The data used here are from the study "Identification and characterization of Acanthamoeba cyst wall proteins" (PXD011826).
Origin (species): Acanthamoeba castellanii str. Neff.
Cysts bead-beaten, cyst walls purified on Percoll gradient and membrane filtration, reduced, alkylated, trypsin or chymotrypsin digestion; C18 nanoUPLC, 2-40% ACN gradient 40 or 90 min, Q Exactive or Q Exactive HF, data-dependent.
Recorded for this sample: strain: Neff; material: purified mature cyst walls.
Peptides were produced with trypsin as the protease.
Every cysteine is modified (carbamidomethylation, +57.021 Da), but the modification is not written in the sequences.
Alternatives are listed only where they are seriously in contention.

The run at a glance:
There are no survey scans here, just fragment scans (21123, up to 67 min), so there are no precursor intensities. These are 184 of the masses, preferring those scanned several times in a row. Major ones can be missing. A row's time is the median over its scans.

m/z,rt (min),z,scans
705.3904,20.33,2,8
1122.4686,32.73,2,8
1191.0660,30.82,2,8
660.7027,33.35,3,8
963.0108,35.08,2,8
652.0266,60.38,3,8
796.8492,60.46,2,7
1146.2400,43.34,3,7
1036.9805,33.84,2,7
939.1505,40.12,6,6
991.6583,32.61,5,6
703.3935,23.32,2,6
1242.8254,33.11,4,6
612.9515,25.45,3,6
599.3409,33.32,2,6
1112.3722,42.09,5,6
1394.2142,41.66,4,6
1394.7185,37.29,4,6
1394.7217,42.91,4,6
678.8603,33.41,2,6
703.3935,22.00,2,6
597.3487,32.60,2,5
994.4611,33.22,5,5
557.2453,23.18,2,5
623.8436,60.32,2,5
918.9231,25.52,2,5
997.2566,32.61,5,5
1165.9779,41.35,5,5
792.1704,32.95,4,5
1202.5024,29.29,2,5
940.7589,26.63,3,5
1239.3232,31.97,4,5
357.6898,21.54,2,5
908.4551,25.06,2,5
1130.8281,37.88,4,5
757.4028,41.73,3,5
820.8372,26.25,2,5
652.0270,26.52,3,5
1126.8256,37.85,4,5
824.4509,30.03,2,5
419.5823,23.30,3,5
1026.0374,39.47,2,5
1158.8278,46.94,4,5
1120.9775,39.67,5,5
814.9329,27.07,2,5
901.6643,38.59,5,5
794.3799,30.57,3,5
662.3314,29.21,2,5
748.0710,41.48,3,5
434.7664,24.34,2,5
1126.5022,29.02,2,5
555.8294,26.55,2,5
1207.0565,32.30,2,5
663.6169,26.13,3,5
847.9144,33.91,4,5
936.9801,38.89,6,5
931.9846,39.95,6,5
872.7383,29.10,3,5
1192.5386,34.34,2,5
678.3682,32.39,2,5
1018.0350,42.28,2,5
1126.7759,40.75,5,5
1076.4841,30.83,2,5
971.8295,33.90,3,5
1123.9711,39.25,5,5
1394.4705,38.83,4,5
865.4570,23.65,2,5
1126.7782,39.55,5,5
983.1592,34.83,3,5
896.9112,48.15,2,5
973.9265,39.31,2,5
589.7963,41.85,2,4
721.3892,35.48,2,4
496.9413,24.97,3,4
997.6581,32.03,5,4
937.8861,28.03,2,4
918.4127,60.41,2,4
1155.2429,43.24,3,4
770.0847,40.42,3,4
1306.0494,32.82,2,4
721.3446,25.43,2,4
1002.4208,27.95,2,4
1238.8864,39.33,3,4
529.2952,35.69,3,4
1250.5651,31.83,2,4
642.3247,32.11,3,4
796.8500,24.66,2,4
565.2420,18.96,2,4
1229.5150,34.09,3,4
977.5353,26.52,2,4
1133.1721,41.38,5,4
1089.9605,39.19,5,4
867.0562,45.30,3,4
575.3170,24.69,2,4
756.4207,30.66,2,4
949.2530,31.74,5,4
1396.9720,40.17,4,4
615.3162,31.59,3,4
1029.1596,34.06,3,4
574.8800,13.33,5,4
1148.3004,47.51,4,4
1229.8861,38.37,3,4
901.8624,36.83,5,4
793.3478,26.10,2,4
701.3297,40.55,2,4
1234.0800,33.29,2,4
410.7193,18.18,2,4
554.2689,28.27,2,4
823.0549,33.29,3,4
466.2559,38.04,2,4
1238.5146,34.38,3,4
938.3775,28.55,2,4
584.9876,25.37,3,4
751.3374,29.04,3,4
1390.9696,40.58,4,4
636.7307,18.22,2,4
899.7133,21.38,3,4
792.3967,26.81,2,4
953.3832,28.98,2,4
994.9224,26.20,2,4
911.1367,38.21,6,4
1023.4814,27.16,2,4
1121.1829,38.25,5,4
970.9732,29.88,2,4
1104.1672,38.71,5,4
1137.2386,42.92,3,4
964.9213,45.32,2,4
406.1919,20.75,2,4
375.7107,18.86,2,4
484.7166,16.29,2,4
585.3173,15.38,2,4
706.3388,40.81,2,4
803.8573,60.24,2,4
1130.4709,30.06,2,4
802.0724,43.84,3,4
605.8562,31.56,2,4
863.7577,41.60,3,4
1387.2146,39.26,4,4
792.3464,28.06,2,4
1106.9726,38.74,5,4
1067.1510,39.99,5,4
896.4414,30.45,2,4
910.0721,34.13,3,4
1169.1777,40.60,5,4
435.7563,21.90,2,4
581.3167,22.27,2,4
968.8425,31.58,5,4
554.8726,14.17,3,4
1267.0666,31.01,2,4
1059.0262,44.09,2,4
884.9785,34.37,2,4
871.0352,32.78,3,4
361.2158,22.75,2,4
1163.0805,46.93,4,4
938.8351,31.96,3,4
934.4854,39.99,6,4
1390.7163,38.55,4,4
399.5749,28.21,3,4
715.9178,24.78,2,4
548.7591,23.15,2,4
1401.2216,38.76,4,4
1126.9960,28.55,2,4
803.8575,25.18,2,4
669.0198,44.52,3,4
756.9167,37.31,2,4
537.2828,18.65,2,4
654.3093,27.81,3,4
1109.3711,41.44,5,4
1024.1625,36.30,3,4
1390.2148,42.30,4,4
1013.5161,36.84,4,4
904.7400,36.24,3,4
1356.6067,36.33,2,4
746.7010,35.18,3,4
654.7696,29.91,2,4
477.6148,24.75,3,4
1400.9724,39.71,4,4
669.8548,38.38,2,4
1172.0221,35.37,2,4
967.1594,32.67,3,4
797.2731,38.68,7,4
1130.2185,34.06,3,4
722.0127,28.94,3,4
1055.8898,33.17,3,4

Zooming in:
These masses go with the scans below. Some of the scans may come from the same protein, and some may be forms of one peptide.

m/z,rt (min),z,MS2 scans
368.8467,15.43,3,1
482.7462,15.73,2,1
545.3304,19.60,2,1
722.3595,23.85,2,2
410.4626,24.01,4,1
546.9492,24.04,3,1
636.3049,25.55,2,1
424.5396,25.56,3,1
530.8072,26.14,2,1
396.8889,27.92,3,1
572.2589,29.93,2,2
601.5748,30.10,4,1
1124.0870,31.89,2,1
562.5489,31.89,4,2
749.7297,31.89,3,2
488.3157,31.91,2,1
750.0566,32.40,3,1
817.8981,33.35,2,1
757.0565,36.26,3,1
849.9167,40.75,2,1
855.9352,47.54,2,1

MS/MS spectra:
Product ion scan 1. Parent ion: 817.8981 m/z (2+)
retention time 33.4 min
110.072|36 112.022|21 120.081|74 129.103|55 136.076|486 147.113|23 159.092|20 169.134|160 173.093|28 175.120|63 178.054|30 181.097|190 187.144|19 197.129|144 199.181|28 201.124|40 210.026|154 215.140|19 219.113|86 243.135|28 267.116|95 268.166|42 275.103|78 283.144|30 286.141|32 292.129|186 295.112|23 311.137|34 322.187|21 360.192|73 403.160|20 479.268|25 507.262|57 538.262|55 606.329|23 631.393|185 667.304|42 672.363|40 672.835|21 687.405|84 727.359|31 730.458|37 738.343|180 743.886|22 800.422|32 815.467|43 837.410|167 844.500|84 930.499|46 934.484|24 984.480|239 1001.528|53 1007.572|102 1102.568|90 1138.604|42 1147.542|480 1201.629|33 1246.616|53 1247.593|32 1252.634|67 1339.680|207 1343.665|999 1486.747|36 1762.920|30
Putative IDs:
1) YQPVYFVAESFER (prob. 99%)
Protein: phenylalanine 4-monooxygenase (ACA1_051550, L8GPS8)
Ions assigned: {"F immonium": 120.081, "Y immonium": 136.076, "int(PV-CO)": 169.134, "y1": 175.120, "int(PV)": 197.129, "b2-NH3": 275.103, "int(YF-CO)": 283.144, "b2": 292.129, "int(YF)": 311.137, "int(PVY)": 360.192, "int(PVYF)": 507.262, "y4": 538.262, "int(PVYFV)": 606.329, "y5": 667.304, "y12-H2O++": 727.359, "y6": 738.343, "y7": 837.410, "y8": 984.480, "y9": 1147.542, "y10": 1246.616, "y11": 1343.665}
Looks chimeric with: ATLEQFYIGDLVTADGAPVKSEK, charge 3, m/z 818.09; its peaks: y1 147.113, b2 173.093, y6 687.405, y8 815.467, y10 1001.528, y11 1102.568, y17 1762.920

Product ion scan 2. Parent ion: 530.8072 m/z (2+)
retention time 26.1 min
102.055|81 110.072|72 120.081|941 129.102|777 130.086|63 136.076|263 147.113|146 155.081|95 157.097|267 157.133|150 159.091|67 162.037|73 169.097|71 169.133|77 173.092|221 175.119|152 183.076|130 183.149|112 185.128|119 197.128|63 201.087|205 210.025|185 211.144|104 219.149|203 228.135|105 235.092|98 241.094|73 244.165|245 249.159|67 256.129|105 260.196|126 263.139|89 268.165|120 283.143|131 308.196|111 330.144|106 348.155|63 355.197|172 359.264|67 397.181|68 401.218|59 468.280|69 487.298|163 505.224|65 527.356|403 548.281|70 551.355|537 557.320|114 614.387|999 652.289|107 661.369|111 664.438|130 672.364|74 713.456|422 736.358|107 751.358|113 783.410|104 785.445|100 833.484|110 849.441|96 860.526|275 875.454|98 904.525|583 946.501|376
Putative IDs:
1) EAFVSPAVLK (prob. 99%)
Protein: Mago nashi protein (ACA1_175830, L8HKH2)
Ions assigned: {"a1": 102.055, "F immonium": 120.081, "y1-H2O": 129.102, "y1-NH3": 130.086, "y1": 147.113, "a2": 173.092, "b2-H2O": 183.076, "b2": 201.087, "int(SPA)": 256.129, "y2": 260.196, "int(PAV)": 268.165, "b3-H2O": 330.144, "b3": 348.155, "int(VSPA)": 355.197, "y3": 359.264, "y5": 527.356, "y6": 614.387, "y7": 713.456, "b8-H2O": 783.410, "y8": 860.526}

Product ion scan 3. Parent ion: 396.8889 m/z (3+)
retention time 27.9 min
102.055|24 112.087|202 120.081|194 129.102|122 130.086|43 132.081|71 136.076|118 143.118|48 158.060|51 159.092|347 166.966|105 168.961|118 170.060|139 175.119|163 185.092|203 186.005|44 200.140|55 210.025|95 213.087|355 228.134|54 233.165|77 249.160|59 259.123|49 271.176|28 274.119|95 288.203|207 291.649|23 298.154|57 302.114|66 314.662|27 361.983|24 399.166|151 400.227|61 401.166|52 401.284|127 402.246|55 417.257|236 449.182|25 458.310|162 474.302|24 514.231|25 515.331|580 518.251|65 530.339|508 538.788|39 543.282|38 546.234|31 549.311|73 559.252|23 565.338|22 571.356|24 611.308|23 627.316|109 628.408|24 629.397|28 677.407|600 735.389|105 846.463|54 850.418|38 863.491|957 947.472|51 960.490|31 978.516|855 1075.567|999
Putative IDs:
1) IPDWFLNRK (prob. 99%)
Protein: Ribosomal protein S13p/S18e, putative (ACA1_034540, L8HAU5)
Ions assigned: {"R-NH3 immonium": 112.087, "F immonium": 120.081, "y1-H2O": 129.102, "y1-NH3": 130.086, "W immonium": 159.092, "int(PD-CO)": 185.092, "int(LN-CO)": 200.140, "int(PD)": 213.087, "int(LN)": 228.134, "int(DW-CO)": 274.119, "int(DW)": 302.114, "int(PDW)": 399.166, "y3-NH3": 400.227, "y3": 417.257, "int(DWF)": 449.182, "y4": 530.339, "int(PDWF)": 546.234, "y5": 677.407, "y6-NH3": 846.463, "y6": 863.491, "y7": 978.516, "y8": 1075.567}

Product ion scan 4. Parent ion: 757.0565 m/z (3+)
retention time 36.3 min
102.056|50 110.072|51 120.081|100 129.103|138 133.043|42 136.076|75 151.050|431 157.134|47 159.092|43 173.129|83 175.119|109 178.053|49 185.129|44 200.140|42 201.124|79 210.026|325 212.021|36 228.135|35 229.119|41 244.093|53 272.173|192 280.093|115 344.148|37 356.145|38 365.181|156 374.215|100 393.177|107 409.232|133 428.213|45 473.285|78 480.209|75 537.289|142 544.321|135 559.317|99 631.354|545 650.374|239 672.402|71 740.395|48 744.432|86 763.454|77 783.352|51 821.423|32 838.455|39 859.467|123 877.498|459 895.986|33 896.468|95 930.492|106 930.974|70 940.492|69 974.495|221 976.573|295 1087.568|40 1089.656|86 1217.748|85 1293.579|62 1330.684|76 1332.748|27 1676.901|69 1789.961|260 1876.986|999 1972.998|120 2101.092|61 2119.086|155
Putative IDs: no reliable match

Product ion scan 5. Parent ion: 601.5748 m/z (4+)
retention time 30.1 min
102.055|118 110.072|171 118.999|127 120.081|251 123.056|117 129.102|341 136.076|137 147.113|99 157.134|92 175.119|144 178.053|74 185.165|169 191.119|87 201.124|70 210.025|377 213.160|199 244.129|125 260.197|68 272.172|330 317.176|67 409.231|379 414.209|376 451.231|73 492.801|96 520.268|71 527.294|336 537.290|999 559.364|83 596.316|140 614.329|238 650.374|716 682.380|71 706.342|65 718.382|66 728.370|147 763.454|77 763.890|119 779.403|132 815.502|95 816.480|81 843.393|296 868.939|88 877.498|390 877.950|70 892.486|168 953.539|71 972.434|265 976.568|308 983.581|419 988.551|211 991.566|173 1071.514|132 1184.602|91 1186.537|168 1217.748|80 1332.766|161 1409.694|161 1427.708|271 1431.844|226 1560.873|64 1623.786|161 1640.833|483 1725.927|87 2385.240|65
Putative IDs:
1) RAGELSNDEVDKIVNIIQHPR (prob. 99%)
Protein: Ribosomal protein S13p/S18e, putative (ACA1_034540, L8HAU5)
Ions assigned: {"E immonium": 102.055, "H immonium": 110.072, "y1": 175.119, "int(IV-CO)": 185.165, "int(LS)": 201.124, "int(IV)": 213.160, "int(DK)": 244.129, "y2": 272.172, "y5-NH3++": 317.176, "y3": 409.231, "b4": 414.209, "y4-NH3": 520.268, "b5": 527.294, "y4": 537.290, "b6-H2O": 596.316, "b6": 614.329, "y5": 650.374, "b7": 728.370, "y6": 763.454, "b14++": 763.890, "b8": 843.393, "b16-NH3++": 868.939, "y7": 877.498, "b9": 972.434, "y8": 976.568, "b10": 1071.514, "b11": 1186.537, "y10": 1217.748, "y11": 1332.766, "b13-H2O": 1409.694, "b13": 1427.708, "y12": 1431.844, "y13": 1560.873, "b15-NH3": 1623.786, "b15": 1640.833}

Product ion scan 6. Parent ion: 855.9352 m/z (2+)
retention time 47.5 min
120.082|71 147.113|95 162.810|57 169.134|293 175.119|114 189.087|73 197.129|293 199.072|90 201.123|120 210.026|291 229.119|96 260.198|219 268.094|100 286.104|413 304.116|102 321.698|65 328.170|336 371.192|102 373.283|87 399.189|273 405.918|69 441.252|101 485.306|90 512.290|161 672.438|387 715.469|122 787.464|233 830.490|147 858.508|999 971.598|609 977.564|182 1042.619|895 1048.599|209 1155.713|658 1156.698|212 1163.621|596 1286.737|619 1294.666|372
Putative IDs:
1) DTSLMDAFDSALAIIK (prob. 99%)
Protein: a variant or close relative of Uncharacterized protein (ACA1_131600, L8GMG8)
Ions assigned: {"F immonium": 120.082, "y1": 147.113, "a2": 189.087, "b2-H2O": 199.072, "y2": 260.198, "b3-H2O": 286.104, "b3": 304.116, "y3": 373.283, "b4-H2O": 399.189, "y7": 715.469, "y8": 830.490, "y9": 977.564, "y10": 1048.599, "y11": 1163.621, "y12": 1294.666}
Looks chimeric with: VEPVMLAIADGLTLLR, charge 2, m/z 856.00; its peaks: y1 175.119, b2 229.119, y6 672.438, y7 787.464, y8 858.508, y10 1042.619, y11 1155.713

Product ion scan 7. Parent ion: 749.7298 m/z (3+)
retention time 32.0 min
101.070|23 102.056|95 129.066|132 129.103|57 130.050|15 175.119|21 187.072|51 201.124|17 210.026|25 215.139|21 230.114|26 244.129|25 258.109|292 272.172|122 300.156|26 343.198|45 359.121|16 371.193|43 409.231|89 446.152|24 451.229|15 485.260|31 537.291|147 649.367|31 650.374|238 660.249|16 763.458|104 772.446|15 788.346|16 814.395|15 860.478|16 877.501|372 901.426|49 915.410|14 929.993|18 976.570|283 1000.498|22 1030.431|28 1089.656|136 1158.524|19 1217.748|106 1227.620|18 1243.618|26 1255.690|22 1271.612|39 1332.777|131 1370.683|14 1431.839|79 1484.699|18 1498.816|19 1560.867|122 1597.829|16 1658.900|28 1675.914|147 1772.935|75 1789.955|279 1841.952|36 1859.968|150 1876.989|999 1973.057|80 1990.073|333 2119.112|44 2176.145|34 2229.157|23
Compared with scan 5, this peptide measures about 156.10 Da lighter. The peaks in common include that scan's y4, y5, y6, y7, y8, y10, y11 and y12. Moved by the same mass: scan 5's b4 to 258.109 (b3 here), b5 to 371.193 (b4 here), b10 to 915.410 (b9 here), b11 to 1030.431 (b10 here), b13 to 1271.612 (b12 here).
Putative IDs:
1) AGELSNDEVDKIVNIIQHPR (prob. 99%)
Protein: Ribosomal protein S13p/S18e, putative (ACA1_034540, L8HAU5)
Ions assigned: {"a2": 101.070, "E immonium": 102.056, "b2": 129.066, "y1": 175.119, "int(GE)": 187.072, "int(LS)": 201.124, "a3": 230.114, "int(DK)": 244.129, "b3": 258.109, "y2": 272.172, "int(GEL)": 300.156, "a4": 343.198, "int(NDE)": 359.121, "b4": 371.193, "y3": 409.231, "int(SNDE)": 446.152, "y4": 537.291, "y5": 650.374, "y6": 763.458, "y7-NH3": 860.478, "y7": 877.501, "b9": 915.410, "y16-H2O++": 929.993, "y8": 976.570, "b10": 1030.431, "y9": 1089.656, "b11": 1158.524, "y10": 1217.748, "a12": 1243.618, "b12": 1271.612, "y11": 1332.777, "b13": 1370.683, "y12": 1431.839, "y14-NH3": 1658.900, "y14": 1675.914, "y15-NH3": 1772.935, "y15": 1789.955, "y16-NH3": 1859.968, "y16": 1876.989, "y17-NH3": 1973.057, "y17": 1990.073, "y18": 2119.112, "y19": 2176.145}

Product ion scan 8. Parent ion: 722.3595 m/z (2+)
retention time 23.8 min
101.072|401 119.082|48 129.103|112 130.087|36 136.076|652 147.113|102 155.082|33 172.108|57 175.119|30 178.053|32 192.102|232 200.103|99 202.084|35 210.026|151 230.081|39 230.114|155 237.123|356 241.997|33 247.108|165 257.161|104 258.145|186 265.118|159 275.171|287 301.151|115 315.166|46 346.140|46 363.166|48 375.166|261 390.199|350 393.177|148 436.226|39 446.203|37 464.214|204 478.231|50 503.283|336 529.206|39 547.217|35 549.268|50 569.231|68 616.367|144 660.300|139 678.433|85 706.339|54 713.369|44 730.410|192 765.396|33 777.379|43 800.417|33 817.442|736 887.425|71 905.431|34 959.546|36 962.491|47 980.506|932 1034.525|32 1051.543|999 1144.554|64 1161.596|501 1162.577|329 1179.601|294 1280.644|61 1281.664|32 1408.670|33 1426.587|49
Putative IDs:
1) YTQAYSNILDQK (prob. 99%)
Protein: Ribosomal protein S13p/S18e, putative (ACA1_034540, L8HAU5)
Ions assigned: {"Q immonium": 101.072, "y1-H2O": 129.103, "y1-NH3": 130.087, "Y immonium": 136.076, "y1": 147.113, "int(QA-CO)": 172.108, "int(QA)": 200.103, "int(SN)": 202.084, "int(TQ)": 230.114, "a2": 237.123, "b2-H2O": 247.108, "y2-H2O": 257.161, "y2-NH3": 258.145, "b2": 265.118, "y2": 275.171, "int(TQA)": 301.151, "int(SNI)": 315.166, "int(QAY)": 363.166, "b3-H2O": 375.166, "y3": 390.199, "b3": 393.177, "b4-H2O": 446.203, "b4": 464.214, "int(YSNI)": 478.231, "y4": 503.283, "y5": 616.367, "y6": 730.410, "y7-NH3": 800.417, "y7": 817.442, "y8-H2O": 962.491, "y8": 980.506, "y9-NH3": 1034.525, "y9": 1051.543, "y10-H2O": 1161.596, "y10-NH3": 1162.577, "y10": 1179.601, "y11": 1280.644}

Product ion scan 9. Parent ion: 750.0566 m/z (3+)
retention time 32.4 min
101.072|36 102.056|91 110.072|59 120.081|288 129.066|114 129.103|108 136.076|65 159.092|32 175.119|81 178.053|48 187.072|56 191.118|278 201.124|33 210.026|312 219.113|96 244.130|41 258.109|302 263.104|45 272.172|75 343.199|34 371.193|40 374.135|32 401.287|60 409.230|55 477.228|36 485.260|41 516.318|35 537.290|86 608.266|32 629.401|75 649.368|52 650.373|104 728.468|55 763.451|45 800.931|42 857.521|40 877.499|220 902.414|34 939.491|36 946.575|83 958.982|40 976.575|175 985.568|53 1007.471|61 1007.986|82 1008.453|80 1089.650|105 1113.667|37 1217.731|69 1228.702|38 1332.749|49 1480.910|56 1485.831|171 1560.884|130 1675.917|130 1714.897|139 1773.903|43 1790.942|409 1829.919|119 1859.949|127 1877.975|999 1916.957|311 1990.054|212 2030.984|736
Against scan 7, the neutral mass is about 0.98 Da heavier. Recurring here: scan 7's y3, y4, y5, y6, y7, y8, y9 and y14. Moved by the same mass: that scan's y15 to 1790.942, y16 to 1877.975.
Putative IDs:
1) AGELSN(deam)DEVDKIVNIIQHPR (prob. 95%)
Protein: Ribosomal protein S13p/S18e, putative (ACA1_034540, L8HAU5)
Ions assigned: {"a2": 101.072, "E immonium": 102.056, "H immonium": 110.072, "b2": 129.066, "y1": 175.119, "int(GE)": 187.072, "int(LS)": 201.124, "int(DK)": 244.130, "b3": 258.109, "y2": 272.172, "a4": 343.199, "b4": 371.193, "y3": 409.230, "y4": 537.290, "y5": 650.373, "y6": 763.451, "y7": 877.499, "y16++": 939.491, "y8": 976.575, "y9": 1089.650, "y13": 1560.884, "y14": 1675.917, "y15-NH3": 1773.903, "y15": 1790.942, "y16-H2O": 1859.949, "y16": 1877.975}

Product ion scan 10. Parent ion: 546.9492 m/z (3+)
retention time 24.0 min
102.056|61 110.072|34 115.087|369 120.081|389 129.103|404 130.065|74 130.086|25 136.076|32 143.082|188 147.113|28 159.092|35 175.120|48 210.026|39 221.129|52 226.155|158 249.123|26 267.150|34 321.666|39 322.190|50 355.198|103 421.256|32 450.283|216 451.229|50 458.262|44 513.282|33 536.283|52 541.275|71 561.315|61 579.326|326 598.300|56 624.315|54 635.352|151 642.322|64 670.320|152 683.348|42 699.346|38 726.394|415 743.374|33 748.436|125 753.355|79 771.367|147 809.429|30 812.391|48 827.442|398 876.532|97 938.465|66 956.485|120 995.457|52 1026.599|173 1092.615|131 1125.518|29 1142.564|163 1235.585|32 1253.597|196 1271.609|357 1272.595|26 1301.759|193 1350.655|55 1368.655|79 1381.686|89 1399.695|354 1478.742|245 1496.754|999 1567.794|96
Putative IDs:
1) AAPKEWETFEFRK (prob. 99%)
Protein: Fascin subfamily protein (ACA1_234030, L8H129)
Ions assigned: {"E immonium": 102.056, "a2": 115.087, "F immonium": 120.081, "y1-H2O": 129.103, "y1-NH3": 130.086, "b2": 143.082, "y1": 147.113, "W immonium": 159.092, "int(TF-CO)": 221.129, "int(PK)": 226.155, "int(TF)": 249.123, "int(PKE)": 355.198, "y3": 450.283, "p-NH3+++": 541.275, "y4-H2O": 561.315, "y4": 579.326, "int(PKEWE)": 670.320, "b6": 683.348, "y5": 726.394, "int(PKEWET)": 771.367, "y6-H2O": 809.429, "b7": 812.391, "y6": 827.442, "y7": 956.485, "y8": 1142.564, "y9-H2O": 1253.597, "y9": 1271.609, "y10-H2O": 1381.686, "y10": 1399.695, "y11-H2O": 1478.742, "y11": 1496.754, "y12": 1567.794}
Looks chimeric with: TDKIVDVFR, charge 2, m/z 546.81; its peaks: y1 175.120, y2 322.190, y3 421.256, b4 458.262, y4 536.283, y5 635.352, y6 748.436, y7 876.532

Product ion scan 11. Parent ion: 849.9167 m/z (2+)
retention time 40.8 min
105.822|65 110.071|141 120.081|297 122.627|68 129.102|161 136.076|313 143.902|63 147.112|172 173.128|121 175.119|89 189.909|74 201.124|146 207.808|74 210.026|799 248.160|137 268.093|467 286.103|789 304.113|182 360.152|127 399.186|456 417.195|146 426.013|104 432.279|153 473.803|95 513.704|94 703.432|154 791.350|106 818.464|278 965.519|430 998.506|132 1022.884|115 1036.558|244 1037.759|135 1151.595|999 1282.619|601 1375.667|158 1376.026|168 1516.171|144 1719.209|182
Putative IDs:
1) DTSLMDAFDSALAITK (prob. 99%)
Protein: Uncharacterized protein (ACA1_131600, L8GMG8)
Ions assigned: {"F immonium": 120.081, "y1-H2O": 129.102, "y1": 147.112, "int(SL-CO)": 173.128, "int(SL)": 201.124, "y2": 248.160, "b3-H2O": 286.103, "b3": 304.113, "b4-H2O": 399.186, "b4": 417.195, "y4": 432.279, "y7": 703.432, "y8": 818.464, "y9": 965.519, "y10": 1036.558, "y11": 1151.595, "y12": 1282.619}

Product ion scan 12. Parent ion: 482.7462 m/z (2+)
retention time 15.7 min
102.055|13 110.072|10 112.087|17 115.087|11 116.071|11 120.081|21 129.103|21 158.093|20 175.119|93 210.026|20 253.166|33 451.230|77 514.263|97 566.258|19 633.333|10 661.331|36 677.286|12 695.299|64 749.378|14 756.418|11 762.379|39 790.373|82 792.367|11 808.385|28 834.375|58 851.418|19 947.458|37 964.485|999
Putative IDs:
1) LREDFER (prob. 99%)
Protein: Ribosomal protein S13p/S18e, putative (ACA1_034540, L8HAU5)
Ions assigned: {"E immonium": 102.055, "R-NH3 immonium": 112.087, "F immonium": 120.081, "y1-NH3": 158.093, "y1": 175.119, "b2-NH3": 253.166, "y3": 451.230, "b4": 514.263, "y4": 566.258, "a5": 633.333, "b5": 661.331, "y5-H2O": 677.286, "y5": 695.299, "a6": 762.379, "b6": 790.373, "y6-NH3": 834.375, "p": 964.485}

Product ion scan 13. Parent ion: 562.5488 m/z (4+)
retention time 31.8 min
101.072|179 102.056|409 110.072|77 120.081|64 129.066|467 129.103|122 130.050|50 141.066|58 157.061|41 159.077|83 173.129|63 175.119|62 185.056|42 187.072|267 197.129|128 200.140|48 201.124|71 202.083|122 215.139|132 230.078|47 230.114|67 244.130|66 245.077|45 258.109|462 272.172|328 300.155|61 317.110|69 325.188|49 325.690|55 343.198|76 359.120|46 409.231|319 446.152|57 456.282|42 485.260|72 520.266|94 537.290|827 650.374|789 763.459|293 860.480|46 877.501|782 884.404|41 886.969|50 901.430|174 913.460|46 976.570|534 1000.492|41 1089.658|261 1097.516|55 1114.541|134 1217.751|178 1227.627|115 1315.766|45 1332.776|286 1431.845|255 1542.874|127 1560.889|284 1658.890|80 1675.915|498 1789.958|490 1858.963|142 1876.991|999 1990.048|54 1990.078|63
The same neutral mass as scan 7, at another charge and at about the same time. The peaks in common include scan 7's y9, y10, y11, y12, y14, y15, y16 and y17.
Putative IDs:
1) AGELSNDEVDKIVNIIQHPR (prob. 99%)
Protein: Ribosomal protein S13p/S18e, putative (ACA1_034540, L8HAU5)
Ions assigned: {"a2": 101.072, "E immonium": 102.056, "H immonium": 110.072, "b2": 129.066, "int(GE-CO)": 159.077, "int(LS-CO)": 173.129, "y1": 175.119, "int(GE)": 187.072, "int(LS)": 201.124, "int(SN)": 202.083, "int(ND)": 230.078, "a3": 230.114, "int(DK)": 244.130, "int(DE)": 245.077, "b3": 258.109, "y2": 272.172, "int(GEL)": 300.155, "int(SND)": 317.110, "y5++": 325.690, "int(VDK)": 343.198, "int(NDE)": 359.120, "y3": 409.231, "int(SNDE)": 446.152, "int(VDKI)": 456.282, "y4-NH3": 520.266, "y4": 537.290, "y5": 650.374, "y6": 763.459, "y7-NH3": 860.480, "y7": 877.501, "y15-NH3++": 886.969, "y8": 976.570, "y9": 1089.658, "y10": 1217.751, "y11": 1332.776, "y12": 1431.845, "y13-H2O": 1542.874, "y13": 1560.889, "y14-NH3": 1658.890, "y14": 1675.915, "y15": 1789.958, "y16": 1876.991, "y17": 1990.078}

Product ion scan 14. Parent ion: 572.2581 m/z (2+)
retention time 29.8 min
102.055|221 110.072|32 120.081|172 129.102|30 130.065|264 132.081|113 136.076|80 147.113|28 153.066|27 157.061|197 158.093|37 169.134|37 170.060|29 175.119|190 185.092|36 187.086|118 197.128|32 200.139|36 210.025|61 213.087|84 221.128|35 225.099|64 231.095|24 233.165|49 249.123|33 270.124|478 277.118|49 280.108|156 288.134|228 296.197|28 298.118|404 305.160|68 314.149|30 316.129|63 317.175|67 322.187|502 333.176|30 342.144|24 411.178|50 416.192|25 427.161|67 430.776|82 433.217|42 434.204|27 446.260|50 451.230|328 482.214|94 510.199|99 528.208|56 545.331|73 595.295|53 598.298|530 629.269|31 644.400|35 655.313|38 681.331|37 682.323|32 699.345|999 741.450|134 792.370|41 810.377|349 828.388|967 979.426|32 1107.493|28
Putative IDs:
1) EWETFEFR (prob. 99%)
Protein: Fascin subfamily protein (ACA1_234030, L8H129)
Ions assigned: {"a1": 102.055, "F immonium": 120.081, "y1-NH3": 158.093, "y1": 175.119, "int(ET-H2O)": 213.087, "int(TF-CO)": 221.128, "int(ET)": 231.095, "int(TF)": 249.123, "int(FE)": 277.118, "a2": 288.134, "b2-H2O": 298.118, "y2-NH3": 305.160, "b2": 316.129, "y2": 322.187, "b3-H2O": 427.161, "y3-H2O": 433.217, "y3-NH3": 434.204, "y3": 451.230, "b4-H2O": 528.208, "y4": 598.298, "y5-H2O": 681.331, "y5-NH3": 682.323, "y5": 699.345, "y6-H2O": 810.377, "y6": 828.388}

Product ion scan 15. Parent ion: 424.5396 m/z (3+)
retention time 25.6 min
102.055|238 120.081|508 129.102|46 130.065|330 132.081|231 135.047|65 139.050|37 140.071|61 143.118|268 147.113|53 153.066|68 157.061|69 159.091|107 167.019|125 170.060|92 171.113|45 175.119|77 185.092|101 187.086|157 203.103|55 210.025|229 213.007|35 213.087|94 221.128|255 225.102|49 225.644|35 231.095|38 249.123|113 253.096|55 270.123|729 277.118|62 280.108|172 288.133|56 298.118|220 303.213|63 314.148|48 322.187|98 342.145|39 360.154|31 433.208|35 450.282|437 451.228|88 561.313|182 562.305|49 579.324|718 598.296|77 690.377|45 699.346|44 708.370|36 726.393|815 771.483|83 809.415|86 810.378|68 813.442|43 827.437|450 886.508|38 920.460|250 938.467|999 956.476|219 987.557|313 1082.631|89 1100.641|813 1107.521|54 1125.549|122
Compared with scan 14, this peptide measures about 128.10 Da heavier. Moved by the same mass: scan 14's y1 to 303.213 (y2 here), y2 to 450.282 (y3 here), y3 to 579.324 (y4 here), y4 to 726.393 (y5 here), y5 to 827.437 (y6 here).
Putative IDs:
1) EWETFEFRK (prob. 99%)
Protein: Fascin subfamily protein (ACA1_234030, L8H129)
Ions assigned: {"a1": 102.055, "F immonium": 120.081, "y1-H2O": 129.102, "y1": 147.113, "W immonium": 159.091, "int(ET-CO)": 203.103, "int(ET-H2O)": 213.087, "int(TF-CO)": 221.128, "y3++": 225.644, "int(ET)": 231.095, "int(TF)": 249.123, "int(FE)": 277.118, "a2": 288.133, "b2-H2O": 298.118, "y2": 303.213, "y3": 450.282, "y4-H2O": 561.313, "y4": 579.324, "y5": 726.393, "y6": 827.437, "y7-H2O": 938.467, "y7": 956.476}

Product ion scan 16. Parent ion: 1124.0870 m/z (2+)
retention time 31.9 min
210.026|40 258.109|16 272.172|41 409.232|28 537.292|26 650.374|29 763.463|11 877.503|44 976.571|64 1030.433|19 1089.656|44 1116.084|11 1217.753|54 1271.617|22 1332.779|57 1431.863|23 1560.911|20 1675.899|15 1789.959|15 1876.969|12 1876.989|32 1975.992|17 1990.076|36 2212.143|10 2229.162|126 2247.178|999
Same neutral mass as scan 13, at another charge and at about the same time. Recurring here: scan 13's y7, y8, y9, y10, y11, y15, y16 and y17.
Putative IDs:
1) AGELSNDEVDKIVNIIQHPR (prob. 99%)
Protein: Ribosomal protein S13p/S18e, putative (ACA1_034540, L8HAU5)
Ions assigned: {"b3": 258.109, "y2": 272.172, "y3": 409.232, "y4": 537.292, "y5": 650.374, "y6": 763.463, "y7": 877.503, "y8": 976.571, "b10": 1030.433, "y9": 1089.656, "y10": 1217.753, "b12": 1271.617, "y11": 1332.779, "y15": 1789.959, "y16": 1876.989, "y17": 1990.076, "p": 2247.178}

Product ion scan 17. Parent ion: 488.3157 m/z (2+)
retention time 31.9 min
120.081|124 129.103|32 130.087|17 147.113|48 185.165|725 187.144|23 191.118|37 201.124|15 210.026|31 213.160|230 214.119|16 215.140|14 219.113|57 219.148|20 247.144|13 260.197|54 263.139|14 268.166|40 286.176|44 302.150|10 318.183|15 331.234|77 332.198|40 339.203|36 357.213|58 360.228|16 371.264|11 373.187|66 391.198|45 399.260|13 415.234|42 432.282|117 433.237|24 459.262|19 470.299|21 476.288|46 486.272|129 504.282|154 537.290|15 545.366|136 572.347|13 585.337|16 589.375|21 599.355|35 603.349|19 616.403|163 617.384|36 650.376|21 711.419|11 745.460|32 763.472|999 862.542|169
Putative IDs:
1) IVFALTAIK (prob. 99%)
Protein: Ribosomal protein S13p/S18e, putative (ACA1_034540, L8HAU5)
Ions assigned: {"F immonium": 120.081, "y1-H2O": 129.103, "y1-NH3": 130.087, "y1": 147.113, "a2": 185.165, "int(LT-CO)": 187.144, "int(FA-CO)": 191.118, "b2": 213.160, "int(LT)": 215.140, "int(FA)": 219.113, "int(VF-CO)": 219.148, "int(VF)": 247.144, "y2": 260.197, "int(ALT-H2O)": 268.166, "int(ALT)": 286.176, "int(VFA)": 318.183, "y3": 331.234, "int(FAL)": 332.198, "int(ALTA)": 357.213, "b3": 360.228, "int(LTAI)": 399.260, "y4": 432.282, "y5": 545.366, "y6": 616.403, "y7-H2O": 745.460, "y7": 763.472, "y8": 862.542}

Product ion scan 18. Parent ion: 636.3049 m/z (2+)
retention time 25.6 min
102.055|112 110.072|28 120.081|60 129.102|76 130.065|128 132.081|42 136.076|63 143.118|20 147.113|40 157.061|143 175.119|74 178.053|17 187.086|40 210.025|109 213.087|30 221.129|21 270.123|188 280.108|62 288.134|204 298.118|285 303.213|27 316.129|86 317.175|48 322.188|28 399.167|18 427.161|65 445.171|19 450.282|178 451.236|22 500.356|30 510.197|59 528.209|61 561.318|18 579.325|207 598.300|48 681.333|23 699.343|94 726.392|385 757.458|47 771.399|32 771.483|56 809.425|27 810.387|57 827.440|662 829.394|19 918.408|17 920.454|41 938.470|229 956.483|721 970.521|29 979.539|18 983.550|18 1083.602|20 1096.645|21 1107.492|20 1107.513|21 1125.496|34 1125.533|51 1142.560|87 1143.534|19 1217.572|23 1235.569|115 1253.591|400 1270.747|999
The same neutral mass as scan 15, at another charge and at about the same time. The peaks in common include that scan's y1, y2, y3, y4, y5, y6 and y7.
Putative IDs:
1) EWETFEFRK (prob. 99%)
Protein: Fascin subfamily protein (ACA1_234030, L8H129)
Ions assigned: {"a1": 102.055, "F immonium": 120.081, "y1-H2O": 129.102, "y1": 147.113, "a2": 288.134, "b2-H2O": 298.118, "y2": 303.213, "b2": 316.129, "b3-H2O": 427.161, "b3": 445.171, "y3": 450.282, "b4-H2O": 528.209, "y4-H2O": 561.318, "y4": 579.325, "y5": 726.392, "y6-H2O": 809.425, "y6": 827.440, "y7-H2O": 938.470, "y7": 956.483, "b8-H2O": 1107.492, "b8": 1125.496, "y8-NH3": 1125.533, "y8": 1142.560}

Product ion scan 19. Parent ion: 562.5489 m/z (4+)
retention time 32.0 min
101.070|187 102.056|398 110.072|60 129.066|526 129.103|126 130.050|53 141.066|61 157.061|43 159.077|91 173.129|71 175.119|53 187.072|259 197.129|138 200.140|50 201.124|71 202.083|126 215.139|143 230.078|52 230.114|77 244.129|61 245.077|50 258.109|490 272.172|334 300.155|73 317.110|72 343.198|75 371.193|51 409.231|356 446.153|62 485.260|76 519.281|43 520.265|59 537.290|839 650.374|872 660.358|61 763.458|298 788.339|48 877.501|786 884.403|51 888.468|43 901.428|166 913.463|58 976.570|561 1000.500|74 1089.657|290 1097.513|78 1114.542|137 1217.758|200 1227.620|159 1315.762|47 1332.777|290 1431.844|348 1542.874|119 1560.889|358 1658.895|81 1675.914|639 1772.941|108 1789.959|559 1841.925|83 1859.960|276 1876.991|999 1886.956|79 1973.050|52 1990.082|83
Same precursor as scan 13 and at about the same time. Recurring here: scan 13's y10, y11, y12, y13, y14, y15, y16 and y17.
Putative IDs:
1) AGELSNDEVDKIVNIIQHPR (prob. 99%)
Protein: Ribosomal protein S13p/S18e, putative (ACA1_034540, L8HAU5)
Ions assigned: {"a2": 101.070, "E immonium": 102.056, "H immonium": 110.072, "b2": 129.066, "int(GE-CO)": 159.077, "int(LS-CO)": 173.129, "y1": 175.119, "int(GE)": 187.072, "int(LS)": 201.124, "int(SN)": 202.083, "int(ND)": 230.078, "a3": 230.114, "int(DK)": 244.129, "int(DE)": 245.077, "b3": 258.109, "y2": 272.172, "int(GEL)": 300.155, "int(SND)": 317.110, "a4": 343.198, "b4": 371.193, "y3": 409.231, "int(SNDE)": 446.153, "y4-H2O": 519.281, "y4-NH3": 520.265, "y4": 537.290, "y5": 650.374, "y6": 763.458, "y7": 877.501, "y8": 976.570, "y9": 1089.657, "y10": 1217.758, "y11-NH3": 1315.762, "y11": 1332.777, "y12": 1431.844, "y13-H2O": 1542.874, "y13": 1560.889, "y14-NH3": 1658.895, "y14": 1675.914, "y15-NH3": 1772.941, "y15": 1789.959, "y16-NH3": 1859.960, "y16": 1876.991, "y17-NH3": 1973.050, "y17": 1990.082}

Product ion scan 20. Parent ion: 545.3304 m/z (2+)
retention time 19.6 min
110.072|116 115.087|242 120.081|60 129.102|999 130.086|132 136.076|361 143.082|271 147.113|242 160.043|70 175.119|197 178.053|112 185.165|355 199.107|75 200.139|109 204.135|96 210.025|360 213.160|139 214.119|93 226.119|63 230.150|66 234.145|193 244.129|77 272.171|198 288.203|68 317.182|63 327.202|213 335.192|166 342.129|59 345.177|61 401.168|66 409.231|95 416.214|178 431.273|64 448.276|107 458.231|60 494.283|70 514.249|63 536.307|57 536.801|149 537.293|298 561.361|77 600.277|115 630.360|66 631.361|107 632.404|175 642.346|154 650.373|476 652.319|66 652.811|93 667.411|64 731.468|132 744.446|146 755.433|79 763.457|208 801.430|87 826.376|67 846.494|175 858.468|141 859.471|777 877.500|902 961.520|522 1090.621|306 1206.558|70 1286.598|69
Relative to scan 16, the neutral mass is about 1157.51 Da lighter. The peaks in common include scan 16's y2, y3, y4, y5, y6 and y7.
Putative IDs:
1) IVNIIQHPR (prob. 99%)
Protein: Ribosomal protein S13p/S18e, putative (ACA1_034540, L8HAU5)
Ions assigned: {"H immonium": 110.072, "y1": 175.119, "a2": 185.165, "b2": 213.160, "y2": 272.171, "b3": 327.202, "y3": 409.231, "y4": 537.293, "y5": 650.373, "y6": 763.457, "y7": 877.500}

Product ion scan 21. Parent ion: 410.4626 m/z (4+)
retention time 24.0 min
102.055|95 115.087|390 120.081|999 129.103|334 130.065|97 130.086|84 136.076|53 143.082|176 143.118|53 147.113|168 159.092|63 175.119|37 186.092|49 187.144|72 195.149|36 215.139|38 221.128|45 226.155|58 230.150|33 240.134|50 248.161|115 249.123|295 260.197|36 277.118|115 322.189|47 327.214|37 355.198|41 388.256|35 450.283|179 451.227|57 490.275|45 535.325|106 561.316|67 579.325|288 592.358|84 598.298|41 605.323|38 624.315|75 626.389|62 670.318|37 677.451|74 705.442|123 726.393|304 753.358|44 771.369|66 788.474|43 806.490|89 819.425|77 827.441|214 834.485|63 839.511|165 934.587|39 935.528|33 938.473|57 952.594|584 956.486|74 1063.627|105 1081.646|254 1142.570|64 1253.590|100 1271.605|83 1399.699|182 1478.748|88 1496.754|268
Same neutral mass as scan 10, at another charge and at about the same time. The peaks in common include scan 10's y4, y5, y6, y7, y8, y9, y10 and y11.
Putative IDs:
1) AAPKEWETFEFRK (prob. 99%)
Protein: Fascin subfamily protein (ACA1_234030, L8H129)
Ions assigned: {"E immonium": 102.055, "a2": 115.087, "F immonium": 120.081, "y1-H2O": 129.103, "y1-NH3": 130.086, "b2": 143.082, "y1": 147.113, "W immonium": 159.092, "int(TF-CO)": 221.128, "int(PK)": 226.155, "b3": 240.134, "int(TF)": 249.123, "int(FE)": 277.118, "int(PKE)": 355.198, "y3": 450.283, "y4-H2O": 561.316, "y4": 579.325, "int(PKEWE)": 670.318, "y5": 726.393, "int(PKEWET)": 771.369, "y6": 827.441, "y7-H2O": 938.473, "y7": 956.486, "y8": 1142.570, "y9-H2O": 1253.590, "y9": 1271.605, "y10": 1399.699, "y11-H2O": 1478.748, "y11": 1496.754}

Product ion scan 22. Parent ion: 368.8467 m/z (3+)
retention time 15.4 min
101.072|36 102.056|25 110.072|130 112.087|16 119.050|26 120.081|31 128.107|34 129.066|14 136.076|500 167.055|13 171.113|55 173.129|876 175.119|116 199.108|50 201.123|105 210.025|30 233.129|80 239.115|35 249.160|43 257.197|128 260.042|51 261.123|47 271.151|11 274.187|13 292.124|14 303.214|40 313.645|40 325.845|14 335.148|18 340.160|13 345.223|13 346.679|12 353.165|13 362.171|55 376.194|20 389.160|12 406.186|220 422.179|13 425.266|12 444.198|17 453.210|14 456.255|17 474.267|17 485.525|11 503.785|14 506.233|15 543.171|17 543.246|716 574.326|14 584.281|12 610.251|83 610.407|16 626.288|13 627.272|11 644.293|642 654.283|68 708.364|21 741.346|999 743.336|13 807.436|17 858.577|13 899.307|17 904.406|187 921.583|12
Putative IDs:
1) SLYPTHACR (prob. 99%)
Protein: phenylalanine 4-monooxygenase (ACA1_051550, L8GPS8)
Ions assigned: {"H immonium": 110.072, "R-NH3 immonium": 112.087, "Y immonium": 136.076, "int(PT-CO)": 171.113, "a2": 173.129, "y1": 175.119, "int(PT)": 199.108, "b2": 201.123, "int(YP-CO)": 233.129, "int(TH)": 239.115, "int(YP)": 261.123, "y5-H2O++": 313.645, "y2": 335.148, "y6-H2O++": 362.171, "y3-NH3": 389.160, "y3": 406.186, "y7-NH3++": 444.198, "y4": 543.246, "y5-H2O": 626.288, "y5-NH3": 627.272, "y5": 644.293, "y6": 741.346, "y7": 904.406}

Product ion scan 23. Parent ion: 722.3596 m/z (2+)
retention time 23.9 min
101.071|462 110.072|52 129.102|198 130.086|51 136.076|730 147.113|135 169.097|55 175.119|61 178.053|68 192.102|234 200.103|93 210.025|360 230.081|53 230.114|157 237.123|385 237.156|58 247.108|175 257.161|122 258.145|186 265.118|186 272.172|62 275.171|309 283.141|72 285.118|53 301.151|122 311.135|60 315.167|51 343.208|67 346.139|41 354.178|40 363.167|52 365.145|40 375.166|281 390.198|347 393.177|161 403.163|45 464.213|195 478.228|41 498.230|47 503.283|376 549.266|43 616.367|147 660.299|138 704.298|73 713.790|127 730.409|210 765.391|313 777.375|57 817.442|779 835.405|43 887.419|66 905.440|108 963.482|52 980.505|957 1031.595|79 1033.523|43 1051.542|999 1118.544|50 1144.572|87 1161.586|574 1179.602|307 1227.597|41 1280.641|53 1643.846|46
The same precursor as scan 8 and at about the same time. Shared peaks include scan 8's y4, y5, y6, y7, y8, y9, y10 and y11.
Putative IDs:
1) YTQAYSNILDQK (prob. 99%)
Protein: Ribosomal protein S13p/S18e, putative (ACA1_034540, L8HAU5)
Ions assigned: {"Q immonium": 101.071, "y1-H2O": 129.102, "y1-NH3": 130.086, "Y immonium": 136.076, "y1": 147.113, "int(QA)": 200.103, "int(TQ)": 230.114, "a2": 237.123, "b2-H2O": 247.108, "y2-H2O": 257.161, "y2-NH3": 258.145, "b2": 265.118, "y2": 275.171, "int(TQA-H2O)": 283.141, "int(TQA)": 301.151, "int(SNI)": 315.167, "int(QAY)": 363.167, "int(YSN)": 365.145, "b3-H2O": 375.166, "y3": 390.198, "b3": 393.177, "b4": 464.213, "int(YSNI)": 478.228, "y4": 503.283, "y5": 616.367, "y6": 730.409, "y7": 817.442, "y8-NH3": 963.482, "y8": 980.505, "y9-H2O": 1033.523, "y9": 1051.542, "y10-H2O": 1161.586, "y10": 1179.602, "y11": 1280.641}

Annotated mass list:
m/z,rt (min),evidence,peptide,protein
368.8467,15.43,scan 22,SLYPTHACR,phenylalanine 4-monooxygenase (L8GPS8)
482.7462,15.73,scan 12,LREDFER,"Ribosomal protein S13p/S18e, putative (L8HAU5)"
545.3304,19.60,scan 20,IVNIIQHPR,"Ribosomal protein S13p/S18e, putative (L8HAU5)"
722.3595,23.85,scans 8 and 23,YTQAYSNILDQK,"Ribosomal protein S13p/S18e, putative (L8HAU5)"
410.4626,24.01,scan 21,AAPKEWETFEFRK,Fascin subfamily protein (L8H129)
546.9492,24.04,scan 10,AAPKEWETFEFRK,Fascin subfamily protein (L8H129)
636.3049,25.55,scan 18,EWETFEFRK,Fascin subfamily protein (L8H129)
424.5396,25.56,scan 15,EWETFEFRK,Fascin subfamily protein (L8H129)
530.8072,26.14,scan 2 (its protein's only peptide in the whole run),EAFVSPAVLK,Mago nashi protein (L8HKH2) (rests on one peptide)
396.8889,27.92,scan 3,IPDWFLNRK,"Ribosomal protein S13p/S18e, putative (L8HAU5)"
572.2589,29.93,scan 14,EWETFEFR,Fascin subfamily protein (L8H129)
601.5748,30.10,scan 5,RAGELSNDEVDKIVNIIQHPR,"Ribosomal protein S13p/S18e, putative (L8HAU5)"
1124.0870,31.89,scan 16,AGELSNDEVDKIVNIIQHPR,"Ribosomal protein S13p/S18e, putative (L8HAU5)"
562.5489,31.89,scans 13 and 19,AGELSNDEVDKIVNIIQHPR,"Ribosomal protein S13p/S18e, putative (L8HAU5)"
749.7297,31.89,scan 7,AGELSNDEVDKIVNIIQHPR,"Ribosomal protein S13p/S18e, putative (L8HAU5)"
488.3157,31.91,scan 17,IVFALTAIK,"Ribosomal protein S13p/S18e, putative (L8HAU5)"
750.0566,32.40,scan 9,AGELSN(deam)DEVDKIVNIIQHPR,"Ribosomal protein S13p/S18e, putative (L8HAU5)"
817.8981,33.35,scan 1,YQPVYFVAESFER,phenylalanine 4-monooxygenase (L8GPS8)
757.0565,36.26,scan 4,unknown,-
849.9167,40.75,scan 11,DTSLMDAFDSALAITK,Uncharacterized protein (L8GMG8)
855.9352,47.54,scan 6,DTSLMDAFDSALAIIK,a variant or close relative of Uncharacterized protein (L8GMG8)

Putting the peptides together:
- Scans 1 and 22: 2 peptides of phenylalanine 4-monooxygenase (ACA1_051550, L8GPS8). These scans cover residues 183-191 and 369-381 of its 439 residues.
- Scans 3, 5, 7, 8, 9, 12, 13, 16, 17, 19, 20 and 23: 7 peptides of Ribosomal protein S13p/S18e, putative (ACA1_034540, L8HAU5). These scans cover residues 33-41, 62-82, 86-94 and 102-120 of its 162 residues.
- Scans 6 and 11: 2 peptides of Uncharacterized protein (ACA1_131600, L8GMG8) or of its close relatives.
- Scans 10, 14, 15, 18 and 21: 3 peptides of Fascin subfamily protein (ACA1_234030, L8H129). These scans cover residues 110-122 of its 127 residues.